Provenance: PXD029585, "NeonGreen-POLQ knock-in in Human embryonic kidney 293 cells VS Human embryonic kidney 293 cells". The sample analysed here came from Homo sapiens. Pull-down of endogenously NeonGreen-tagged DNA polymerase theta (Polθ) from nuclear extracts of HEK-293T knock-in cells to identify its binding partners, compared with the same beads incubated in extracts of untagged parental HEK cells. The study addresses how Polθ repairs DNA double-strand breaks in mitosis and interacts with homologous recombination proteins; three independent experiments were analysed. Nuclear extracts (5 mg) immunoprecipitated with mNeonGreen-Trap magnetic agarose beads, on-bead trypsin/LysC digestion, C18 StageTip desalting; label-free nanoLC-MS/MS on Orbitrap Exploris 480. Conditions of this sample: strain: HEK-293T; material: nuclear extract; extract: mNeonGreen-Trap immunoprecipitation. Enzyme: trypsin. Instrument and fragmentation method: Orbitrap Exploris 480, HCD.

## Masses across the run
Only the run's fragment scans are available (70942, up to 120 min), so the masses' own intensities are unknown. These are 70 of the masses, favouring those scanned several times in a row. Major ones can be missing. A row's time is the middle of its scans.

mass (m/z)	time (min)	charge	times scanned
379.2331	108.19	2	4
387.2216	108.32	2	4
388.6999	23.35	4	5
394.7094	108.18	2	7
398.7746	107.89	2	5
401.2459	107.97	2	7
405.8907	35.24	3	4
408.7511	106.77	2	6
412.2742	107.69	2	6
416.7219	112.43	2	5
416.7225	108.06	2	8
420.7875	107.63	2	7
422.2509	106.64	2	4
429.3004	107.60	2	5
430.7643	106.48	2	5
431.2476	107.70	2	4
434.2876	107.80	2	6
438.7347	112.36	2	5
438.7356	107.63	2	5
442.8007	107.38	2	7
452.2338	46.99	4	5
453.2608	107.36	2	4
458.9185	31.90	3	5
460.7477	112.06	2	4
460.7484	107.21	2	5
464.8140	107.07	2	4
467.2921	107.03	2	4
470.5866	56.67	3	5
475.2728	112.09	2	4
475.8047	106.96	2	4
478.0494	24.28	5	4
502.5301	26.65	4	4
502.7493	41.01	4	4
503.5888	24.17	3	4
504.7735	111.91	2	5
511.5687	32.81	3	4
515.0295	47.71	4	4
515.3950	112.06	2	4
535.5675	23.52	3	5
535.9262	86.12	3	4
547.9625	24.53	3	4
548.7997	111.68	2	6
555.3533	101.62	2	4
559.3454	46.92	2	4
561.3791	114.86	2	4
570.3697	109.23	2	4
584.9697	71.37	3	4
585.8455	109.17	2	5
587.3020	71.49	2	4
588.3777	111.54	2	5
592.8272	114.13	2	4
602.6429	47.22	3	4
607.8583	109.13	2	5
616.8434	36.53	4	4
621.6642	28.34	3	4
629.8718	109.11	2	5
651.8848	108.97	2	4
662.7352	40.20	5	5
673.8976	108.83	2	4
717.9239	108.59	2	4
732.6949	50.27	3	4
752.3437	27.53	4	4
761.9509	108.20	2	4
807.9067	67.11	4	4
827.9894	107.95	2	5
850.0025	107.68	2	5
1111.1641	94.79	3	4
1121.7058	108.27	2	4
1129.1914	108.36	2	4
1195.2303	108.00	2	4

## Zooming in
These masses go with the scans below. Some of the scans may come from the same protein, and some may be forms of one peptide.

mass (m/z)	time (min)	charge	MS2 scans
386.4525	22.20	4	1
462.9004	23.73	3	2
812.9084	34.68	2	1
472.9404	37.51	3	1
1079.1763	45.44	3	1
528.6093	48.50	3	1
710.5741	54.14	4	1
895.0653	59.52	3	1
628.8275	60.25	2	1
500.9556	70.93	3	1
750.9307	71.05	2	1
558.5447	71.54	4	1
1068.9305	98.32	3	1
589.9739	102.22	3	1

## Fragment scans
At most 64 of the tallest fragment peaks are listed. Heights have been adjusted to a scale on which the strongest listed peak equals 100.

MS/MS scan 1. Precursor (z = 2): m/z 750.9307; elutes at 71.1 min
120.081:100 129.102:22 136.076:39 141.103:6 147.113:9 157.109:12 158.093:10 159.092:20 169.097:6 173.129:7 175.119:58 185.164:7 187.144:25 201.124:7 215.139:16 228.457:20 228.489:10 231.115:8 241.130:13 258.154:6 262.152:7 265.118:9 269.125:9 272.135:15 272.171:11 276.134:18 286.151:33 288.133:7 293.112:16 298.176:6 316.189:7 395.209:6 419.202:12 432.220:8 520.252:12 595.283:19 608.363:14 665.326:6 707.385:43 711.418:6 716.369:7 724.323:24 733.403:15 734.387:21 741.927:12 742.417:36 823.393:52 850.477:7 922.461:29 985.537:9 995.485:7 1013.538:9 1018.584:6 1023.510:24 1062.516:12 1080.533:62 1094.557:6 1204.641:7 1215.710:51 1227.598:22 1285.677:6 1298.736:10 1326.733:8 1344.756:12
Assignment: REPPSLLGYLSLR - 90%
Protein: Zinc finger protein 219 (ZNF219, Q9P2Y4)
What each peak is:
175.119  y1
1215.710  y11
136.076  Imm-Y
742.417  precursor-NH3++
286.151  b2
608.363  y11++
741.927  precursor-H2O++
1344.756  y12
157.109  y1-H2O
158.093  y1-NH3
1013.538  b9
269.125  b2-NH3
1326.733  b12
850.477  b8
298.176  PSL internal
258.154  a2
Probable co-eluting peptide: AGFFGTVVEYGAER [z=2] - b3 276.134, y4 432.220, y5 595.283, y6 724.323, y7 823.393, y8 922.461, y9 1023.510, y10 1080.533, y11 1227.598

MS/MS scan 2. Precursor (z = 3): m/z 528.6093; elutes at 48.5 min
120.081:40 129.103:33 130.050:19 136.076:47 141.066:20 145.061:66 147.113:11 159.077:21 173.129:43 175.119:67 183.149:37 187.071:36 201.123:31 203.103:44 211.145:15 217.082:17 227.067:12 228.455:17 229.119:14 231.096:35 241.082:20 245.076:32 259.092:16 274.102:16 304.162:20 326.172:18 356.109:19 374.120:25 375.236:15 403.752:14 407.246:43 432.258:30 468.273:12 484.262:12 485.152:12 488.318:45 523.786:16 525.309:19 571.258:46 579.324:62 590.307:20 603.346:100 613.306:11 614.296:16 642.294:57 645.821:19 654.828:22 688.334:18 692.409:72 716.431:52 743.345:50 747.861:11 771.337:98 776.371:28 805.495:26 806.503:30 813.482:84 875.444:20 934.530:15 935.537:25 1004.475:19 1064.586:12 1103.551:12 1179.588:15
Assignment: NGRGGEAEPLDLSLR - 99%
Protein: Zinc finger protein 219 (ZNF219, Q9P2Y4)
What each peak is:
603.346  y5
771.337  b8
813.482  y7
175.119  y1
642.294  b7
716.431  y6
743.345  a8
571.258  b6
488.318  y4
407.246  y7++
326.172  PLD internal
614.296  a7
375.236  y3
Probable co-eluting peptide: SGEEDEEILFKER [z=3] - b2 145.061, b3 274.102, y2 304.162, y3 432.258, y4 579.324, y5 692.409, y6 805.495, y7 934.530

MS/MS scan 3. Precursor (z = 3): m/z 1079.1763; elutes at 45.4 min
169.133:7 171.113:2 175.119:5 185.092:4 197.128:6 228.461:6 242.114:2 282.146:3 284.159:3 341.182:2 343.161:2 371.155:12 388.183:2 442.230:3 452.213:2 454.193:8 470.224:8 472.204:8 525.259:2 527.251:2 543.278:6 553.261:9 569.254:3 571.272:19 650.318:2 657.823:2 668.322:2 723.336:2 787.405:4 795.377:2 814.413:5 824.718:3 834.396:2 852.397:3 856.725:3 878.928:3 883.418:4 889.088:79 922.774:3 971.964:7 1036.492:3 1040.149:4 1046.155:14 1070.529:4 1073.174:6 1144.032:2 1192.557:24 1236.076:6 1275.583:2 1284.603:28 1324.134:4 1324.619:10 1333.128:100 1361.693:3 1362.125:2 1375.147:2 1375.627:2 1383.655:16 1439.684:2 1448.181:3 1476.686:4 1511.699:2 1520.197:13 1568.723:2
Assignment: VPSGETPPSPSQEGEEGSGLSRPGEAGLGGQER - 99%
Protein: Zinc finger protein 219 (ZNF219, Q9P2Y4)
What each peak is:
1333.128  y27++
1284.603  y26++
1192.557  y24++
571.272  b6
1383.655  y28++
1046.155  y32+++
1520.197  y31++
371.155  PSGE internal
1324.619  y27-NH3++
553.261  b6-H2O
472.204  PSGET internal
470.224  b5
169.133  a2
971.964  y20++
1236.076  y25++
1073.174  precursor-H2O+++
197.128  b2
543.278  a6
814.413  y17++
175.119  y1
1476.686  y30++
1070.529  y11
787.405  y8
1324.134  y27-H2O++
185.092  PS internal
1036.492  b11
1448.181  y29++
284.159  b3
442.230  a5
282.146  PPS internal
878.928  y18++
569.254  PSGETP internal
1511.699  y31-NH3++
1275.583  b13-H2O
341.182  b4
668.322  b7
1375.147  y28-NH3++
527.251  y11-NH3++
452.213  b5-H2O
834.396  b9-H2O
1144.032  y23++
650.318  b7-H2O
1568.723  y32++
242.114  PSG internal
171.113  GL internal

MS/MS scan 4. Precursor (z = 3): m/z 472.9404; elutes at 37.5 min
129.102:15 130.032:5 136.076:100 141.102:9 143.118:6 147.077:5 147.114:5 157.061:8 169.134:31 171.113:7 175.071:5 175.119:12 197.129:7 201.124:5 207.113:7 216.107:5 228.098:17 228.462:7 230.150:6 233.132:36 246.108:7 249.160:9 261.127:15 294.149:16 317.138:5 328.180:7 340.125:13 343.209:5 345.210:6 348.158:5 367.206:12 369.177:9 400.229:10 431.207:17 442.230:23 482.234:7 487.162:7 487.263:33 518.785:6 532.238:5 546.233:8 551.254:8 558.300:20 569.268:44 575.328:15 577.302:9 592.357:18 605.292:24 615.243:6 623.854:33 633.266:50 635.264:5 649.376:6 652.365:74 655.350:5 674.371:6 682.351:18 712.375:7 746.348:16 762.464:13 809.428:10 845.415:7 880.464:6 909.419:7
Assignment: LGPLRAPGPASGPAR - 99%
Protein: Zinc finger protein 219 (ZNF219, Q9P2Y4)
What each peak is:
652.365  y14++
487.263  y5
623.854  y13++
558.300  y6
592.357  PLRAPG internal
575.328  y12++
762.464  b8
175.119  y1
400.229  y4
809.428  y9
712.375  y8
328.180  y7++
171.113  b2
518.785  y11++
143.118  a2
880.464  y10
343.209  y3
655.350  y7
Probable co-eluting peptide: M[Oxidation]LSSAYISDHM[Oxidation]K [z=3] - y1 147.114, b2 261.127, y2 294.149, b3 348.158, y3 431.207, y4 546.233, y5 633.266, y6 746.348, y7 909.419

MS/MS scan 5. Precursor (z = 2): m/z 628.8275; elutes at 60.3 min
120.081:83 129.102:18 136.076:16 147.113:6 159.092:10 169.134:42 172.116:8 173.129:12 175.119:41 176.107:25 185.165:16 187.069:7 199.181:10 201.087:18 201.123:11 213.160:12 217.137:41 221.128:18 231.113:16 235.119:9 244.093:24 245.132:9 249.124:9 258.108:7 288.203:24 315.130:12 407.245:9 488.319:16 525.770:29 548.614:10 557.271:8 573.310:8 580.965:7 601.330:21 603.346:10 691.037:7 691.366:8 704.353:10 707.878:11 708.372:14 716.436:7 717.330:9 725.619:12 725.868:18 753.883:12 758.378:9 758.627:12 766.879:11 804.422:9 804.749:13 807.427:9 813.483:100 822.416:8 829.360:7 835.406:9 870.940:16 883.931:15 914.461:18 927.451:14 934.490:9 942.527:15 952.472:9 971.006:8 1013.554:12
Against scan 2, the neutral mass is about 327.17 Da lighter. Recurring here: that scan's y1, y4, y5, y6, y7 and y7++. Moved by the same mass: that scan's b6 to 244.093 (b3 here), b7 to 315.130 (b4 here).
Assignment: GGEAEPLDLSLR - 99%
Protein: Zinc finger protein 219 (ZNF219, Q9P2Y4)
What each peak is:
813.483  y7
175.119  y1
244.093  b3
288.203  y2
488.319  y4
942.527  y8
1013.554  y9
315.130  b4
603.346  y5
407.245  y7++
716.436  y6
258.108  GEA internal

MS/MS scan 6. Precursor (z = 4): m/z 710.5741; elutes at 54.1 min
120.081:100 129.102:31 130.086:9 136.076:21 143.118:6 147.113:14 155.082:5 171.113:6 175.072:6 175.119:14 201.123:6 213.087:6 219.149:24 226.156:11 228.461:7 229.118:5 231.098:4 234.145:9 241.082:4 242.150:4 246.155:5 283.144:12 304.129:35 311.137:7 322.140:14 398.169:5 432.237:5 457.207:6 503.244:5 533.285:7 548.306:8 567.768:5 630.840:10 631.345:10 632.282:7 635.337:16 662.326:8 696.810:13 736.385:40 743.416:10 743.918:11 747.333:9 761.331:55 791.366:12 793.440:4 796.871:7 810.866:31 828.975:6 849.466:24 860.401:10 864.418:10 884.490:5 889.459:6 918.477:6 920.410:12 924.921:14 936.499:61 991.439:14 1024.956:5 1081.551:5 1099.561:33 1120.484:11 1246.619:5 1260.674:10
Assignment: RHRAEEPEEEEEVVEAEEETWAR - 99%
Protein: Zinc finger protein 219 (ZNF219, Q9P2Y4)
What each peak is:
761.331  b12++
810.866  b13++
991.439  y8
175.119  y1
924.921  b15++
696.810  b11++
791.366  y6
920.410  y7
1120.484  y9
860.401  b14++
662.326  y5
533.285  y4
632.282  b10++
567.768  b9++
503.244  b8++
1024.956  b17++
246.155  y2
432.237  y3

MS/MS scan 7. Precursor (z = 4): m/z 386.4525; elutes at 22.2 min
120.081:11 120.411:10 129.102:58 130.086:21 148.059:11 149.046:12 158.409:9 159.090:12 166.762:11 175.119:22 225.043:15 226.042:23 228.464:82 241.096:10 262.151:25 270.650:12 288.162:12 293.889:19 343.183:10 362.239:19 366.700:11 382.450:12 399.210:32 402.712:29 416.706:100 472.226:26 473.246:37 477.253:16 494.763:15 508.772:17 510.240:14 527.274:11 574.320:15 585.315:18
Assignment: RFRDAGELAQHSR - 99%
Protein: Zinc finger protein 581 (ZNF581, Q9P0T4)
What each peak is:
416.706  b7++
473.246  b8++
399.210  y3
262.151  y2
175.119  y1
508.772  b9++
510.240  y4-NH3
288.162  b4++
527.274  y4
120.081  Imm-F
343.183  b6-H2O++

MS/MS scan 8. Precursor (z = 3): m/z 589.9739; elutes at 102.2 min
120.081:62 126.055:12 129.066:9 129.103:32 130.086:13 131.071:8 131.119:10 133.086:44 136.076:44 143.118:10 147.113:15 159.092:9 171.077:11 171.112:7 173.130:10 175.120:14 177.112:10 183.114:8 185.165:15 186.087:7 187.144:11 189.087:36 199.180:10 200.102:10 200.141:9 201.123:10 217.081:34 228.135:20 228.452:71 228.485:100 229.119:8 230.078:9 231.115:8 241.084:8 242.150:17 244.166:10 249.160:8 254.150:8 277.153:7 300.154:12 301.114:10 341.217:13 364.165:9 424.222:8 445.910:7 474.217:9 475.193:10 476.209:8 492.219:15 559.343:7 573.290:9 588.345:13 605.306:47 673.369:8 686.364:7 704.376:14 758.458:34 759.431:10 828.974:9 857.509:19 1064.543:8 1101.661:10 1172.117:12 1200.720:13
Assignment: LNLFYLANDVIQNCK - 99%
Protein: Regulation of nuclear pre-mRNA domain-containing protein 2 (RPRD2, Q5VT52)
What each peak is:
120.081  Imm-F
605.306  y5
136.076  Imm-Y
129.103  y1-H2O
228.135  b2
147.113  y1
492.219  y4
704.376  y6
341.217  b3
130.086  y1-NH3
301.114  AND internal
475.193  y4-NH3
364.165  y3
200.141  a2
474.217  y4-H2O
1064.543  b9
424.222  LFY internal

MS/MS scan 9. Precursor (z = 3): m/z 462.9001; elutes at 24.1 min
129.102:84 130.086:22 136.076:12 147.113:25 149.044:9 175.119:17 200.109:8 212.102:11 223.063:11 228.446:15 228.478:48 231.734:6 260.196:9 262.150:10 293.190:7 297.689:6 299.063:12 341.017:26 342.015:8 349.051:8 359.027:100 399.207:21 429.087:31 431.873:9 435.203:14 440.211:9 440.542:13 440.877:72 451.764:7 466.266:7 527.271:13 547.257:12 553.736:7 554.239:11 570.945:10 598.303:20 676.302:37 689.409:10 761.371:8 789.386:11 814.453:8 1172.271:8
Relative to scan 7, the neutral mass is about 156.10 Da lighter. Shared peaks include scan 7's y1, y2, y3 and y4.
Assignment: FRDAGELAQHSR - 99%
Protein: Zinc finger protein 581 (ZNF581, Q9P0T4)
What each peak is:
676.302  b6
399.207  y3
598.303  y5
175.119  y1
527.271  y4
547.257  b5
789.386  b7
262.150  y2
200.109  y3++

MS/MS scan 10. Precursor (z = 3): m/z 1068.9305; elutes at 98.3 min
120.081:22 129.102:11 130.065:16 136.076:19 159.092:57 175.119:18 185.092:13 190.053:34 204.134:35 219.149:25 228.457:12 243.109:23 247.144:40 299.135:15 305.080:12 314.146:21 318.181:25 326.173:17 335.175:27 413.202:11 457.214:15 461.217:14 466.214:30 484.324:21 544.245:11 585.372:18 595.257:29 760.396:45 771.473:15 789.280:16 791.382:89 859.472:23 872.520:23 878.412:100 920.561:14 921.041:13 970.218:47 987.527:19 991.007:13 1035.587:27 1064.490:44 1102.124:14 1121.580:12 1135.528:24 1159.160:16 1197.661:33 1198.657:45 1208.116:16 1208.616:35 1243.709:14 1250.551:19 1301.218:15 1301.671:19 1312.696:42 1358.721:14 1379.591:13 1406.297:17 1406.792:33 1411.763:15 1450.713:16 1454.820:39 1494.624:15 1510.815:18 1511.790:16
Assignment: APQPPDLGLLAYEPLGPALLLAPAPTPAERR - 60%
Protein: Zinc finger protein 219 (ZNF219, Q9P2Y4), if the peptide is right
What each peak is:
970.218  y28+++
1454.820  y28++
1406.792  y27++ isotope
136.076  Imm-Y
175.119  y1
1406.297  y27++
1243.709  y24++
920.561  y18++
1102.124  y21++
Probable co-eluting peptide: VFAWGMGTNYQLGTGQDEDAWSPVEMMGK [z=3] - y2 204.134, b2 247.144, b3 318.181, y3 335.175, y4 466.214, y5 595.257, y7 791.382, y8 878.412, y9 1064.490, y10 1135.528, y11 1250.551, y12 1379.591, y13 1494.624

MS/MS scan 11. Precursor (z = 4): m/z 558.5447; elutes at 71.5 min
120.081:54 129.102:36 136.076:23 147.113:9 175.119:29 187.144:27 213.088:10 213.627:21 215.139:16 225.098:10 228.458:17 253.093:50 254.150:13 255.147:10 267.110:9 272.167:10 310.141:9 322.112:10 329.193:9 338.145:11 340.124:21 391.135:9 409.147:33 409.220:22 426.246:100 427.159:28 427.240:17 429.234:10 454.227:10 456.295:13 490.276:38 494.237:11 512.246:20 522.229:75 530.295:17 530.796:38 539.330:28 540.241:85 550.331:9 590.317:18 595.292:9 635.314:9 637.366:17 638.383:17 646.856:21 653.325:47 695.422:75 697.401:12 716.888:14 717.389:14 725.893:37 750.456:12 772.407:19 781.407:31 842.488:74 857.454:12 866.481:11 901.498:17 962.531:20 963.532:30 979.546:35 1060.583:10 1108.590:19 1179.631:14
Assignment: DHSSLLQGTLAEHFGVLPGPR - 99%
Protein: Regulation of nuclear pre-mRNA domain-containing protein 2 (RPRD2, Q5VT52)
What each peak is:
426.246  y4
540.241  b5
522.229  b5-H2O
695.422  y7
842.488  y8
120.081  Imm-F
253.093  b2
653.325  b6
490.276  y9++
725.893  y14++
979.546  y9
409.147  b4-H2O
781.407  y15-NH3++
175.119  y1
427.159  b4
539.330  y5
187.144  TL-CO internal
409.220  y4-NH3
646.856  y12++
213.627  y4++
340.124  b3
512.246  a5
1108.590  y10
590.317  y11++
215.139  TL internal
1179.631  y11
717.389  y14-H2O++ isotope
716.888  y14-H2O++
338.145  AEH internal
322.112  b3-H2O
225.098  a2
255.147  y2-NH3
635.314  b6-H2O
267.110  EH internal
329.193  y3

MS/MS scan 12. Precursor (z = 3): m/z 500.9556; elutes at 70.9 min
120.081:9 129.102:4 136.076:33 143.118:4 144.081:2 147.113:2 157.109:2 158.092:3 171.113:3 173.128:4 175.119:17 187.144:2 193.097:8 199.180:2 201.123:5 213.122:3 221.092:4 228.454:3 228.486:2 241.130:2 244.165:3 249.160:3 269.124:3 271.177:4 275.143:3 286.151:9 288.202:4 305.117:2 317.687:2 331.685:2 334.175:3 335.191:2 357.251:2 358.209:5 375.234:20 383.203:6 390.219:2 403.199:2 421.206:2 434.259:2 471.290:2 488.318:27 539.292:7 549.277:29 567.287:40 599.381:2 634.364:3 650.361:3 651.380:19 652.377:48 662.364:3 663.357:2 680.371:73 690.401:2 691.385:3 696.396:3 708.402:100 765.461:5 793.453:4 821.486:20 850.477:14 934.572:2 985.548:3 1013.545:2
Same neutral mass as scan 1, in a different charge state and at about the same time. Recurring here: that scan's b2, b8, b9 and y1.
Assignment: REPPSLLGYLSLR - 99%
Protein: Zinc finger protein 219 (ZNF219, Q9P2Y4)
What each peak is:
708.402  y6
680.371  b6
652.377  a6
567.287  b5
136.076  Imm-Y
549.277  b5-H2O
488.318  y4
375.234  y3
821.486  y7
651.380  y5
175.119  y1
850.477  b8
286.151  b2
193.097  GY-CO internal
539.292  a5
383.203  b3
765.461  a7
201.123  SL internal
358.209  y3-NH3
143.118  LG-CO internal
288.202  y2
271.177  y2-NH3
221.092  GY internal
793.453  b7
173.128  SL-CO internal
334.175  LGY internal
662.364  b6-H2O
275.143  b5-H2O++
158.092  y1-NH3
985.548  a9
171.113  LG internal
269.124  b2-NH3
471.290  y4-NH3
1013.545  b9
421.206  GYLS internal
157.109  y1-H2O
331.685  b6-H2O++
934.572  y8

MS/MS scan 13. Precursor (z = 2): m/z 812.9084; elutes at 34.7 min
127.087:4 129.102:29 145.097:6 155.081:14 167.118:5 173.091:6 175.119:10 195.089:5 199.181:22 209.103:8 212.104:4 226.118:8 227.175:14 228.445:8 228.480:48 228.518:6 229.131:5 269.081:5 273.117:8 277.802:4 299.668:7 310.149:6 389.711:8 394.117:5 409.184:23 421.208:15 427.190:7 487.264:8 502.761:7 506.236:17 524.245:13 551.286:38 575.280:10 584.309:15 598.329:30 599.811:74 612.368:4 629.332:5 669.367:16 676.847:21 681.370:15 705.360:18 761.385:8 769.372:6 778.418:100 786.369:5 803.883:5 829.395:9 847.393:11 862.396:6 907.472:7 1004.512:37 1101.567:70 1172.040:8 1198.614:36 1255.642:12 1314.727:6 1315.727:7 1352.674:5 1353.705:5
Assignment: SGAGPGPPPEPPPPSQR - 99%
Protein: Zinc finger protein 219 (ZNF219, Q9P2Y4)
What each peak is:
778.418  y7
599.811  y11++
1101.567  y10
551.286  y10++
1004.512  y9
1198.614  y11
409.184  b6-H2O
676.847  y13++
705.360  y14++
506.236  b7-H2O
584.309  y5
421.208  PPPE internal
681.370  y6
155.081  GP internal
524.245  b7
1255.642  y12
847.393  b10
575.280  PGPPPE internal
175.119  y1
829.395  b10-H2O
273.117  b4
761.385  y7-NH3
487.264  y4
226.118  AGP internal
907.472  y8
427.190  b6
502.761  y9++
1352.674  y13
212.104  GPG internal
127.087  GP-CO internal

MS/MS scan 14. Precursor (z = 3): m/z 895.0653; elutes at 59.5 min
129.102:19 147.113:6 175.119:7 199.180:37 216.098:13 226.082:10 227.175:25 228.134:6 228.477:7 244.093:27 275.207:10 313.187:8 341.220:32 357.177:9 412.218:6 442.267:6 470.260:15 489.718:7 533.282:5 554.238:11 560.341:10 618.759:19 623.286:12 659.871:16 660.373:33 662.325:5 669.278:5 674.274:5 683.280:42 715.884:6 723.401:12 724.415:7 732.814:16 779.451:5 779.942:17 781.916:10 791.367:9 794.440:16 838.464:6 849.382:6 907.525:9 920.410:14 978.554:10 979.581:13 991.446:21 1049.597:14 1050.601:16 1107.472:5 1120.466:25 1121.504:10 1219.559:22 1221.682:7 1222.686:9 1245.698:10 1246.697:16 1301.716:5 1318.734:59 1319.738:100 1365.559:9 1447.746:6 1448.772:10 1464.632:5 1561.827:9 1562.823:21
Against scan 6, the neutral mass is about 156.09 Da lighter. Shared peaks include scan 6's y1, y4, y5, y6, y7 and y8. Moved by the same mass, divided by the ion's charge: that scan's b9++ to 489.718 (b8++ here), b10++ to 554.238 (b9++ here), b11++ to 618.759 (b10++ here), b12++ to 683.280 (b11++ here), b13++ to 732.814 (b12++ here).
Assignment: HRAEEPEEEEEVVEAEEETWAR - 99%
Protein: Zinc finger protein 219 (ZNF219, Q9P2Y4)
What each peak is:
683.280  b11++
1219.559  y10
991.446  y8
618.759  b10++
732.814  b12++
920.410  y7
623.286  b5
554.238  b9++
791.367  y6
1365.559  b11
175.119  y1
489.718  b8++
849.382  b7
662.325  y5
533.282  y4
1464.632  b12
674.274  b11-H2O++
1107.472  b9

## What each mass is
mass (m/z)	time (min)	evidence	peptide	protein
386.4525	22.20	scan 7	RFRDAGELAQHSR	ZNF581
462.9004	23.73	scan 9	FRDAGELAQHSR	ZNF581
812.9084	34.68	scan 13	SGAGPGPPPEPPPPSQR	ZNF219
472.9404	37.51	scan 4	LGPLRAPGPASGPAR	ZNF219
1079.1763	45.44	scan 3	VPSGETPPSPSQEGEEGSGLSRPGEAGLGGQER	ZNF219
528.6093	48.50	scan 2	NGRGGEAEPLDLSLR	ZNF219
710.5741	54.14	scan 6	RHRAEEPEEEEEVVEAEEETWAR	ZNF219
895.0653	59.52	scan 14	HRAEEPEEEEEVVEAEEETWAR	ZNF219
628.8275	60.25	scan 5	GGEAEPLDLSLR	ZNF219
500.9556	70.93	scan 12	REPPSLLGYLSLR	ZNF219
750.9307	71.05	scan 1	REPPSLLGYLSLR	ZNF219
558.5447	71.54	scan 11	DHSSLLQGTLAEHFGVLPGPR	RPRD2
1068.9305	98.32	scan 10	APQPPDLGLLAYEPLGPALLLAPAPTPAERR (uncertain)	ZNF219, if the peptide is right
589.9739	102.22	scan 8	LNLFYLANDVIQNCK	RPRD2

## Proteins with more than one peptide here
- Scans 1, 2, 3, 4, 5, 6, 12, 13 and 14: 8 peptides of Zinc finger protein 219 (ZNF219, Q9P2Y4). These scans cover residues 328-342, 373-385, 420-442, 554-570, 618-632 and 690-722 of its 722 residues. Scan 10 may belong here too.
- Scans 7 and 9: 2 peptides of Zinc finger protein 581 (ZNF581, Q9P0T4). These scans cover residues 153-165 of its 197 residues.
- Scans 8 and 11: 2 peptides of Regulation of nuclear pre-mRNA domain-containing protein 2 (RPRD2, Q5VT52). These scans cover residues 75-89 and 1327-1347 of its 1461 residues.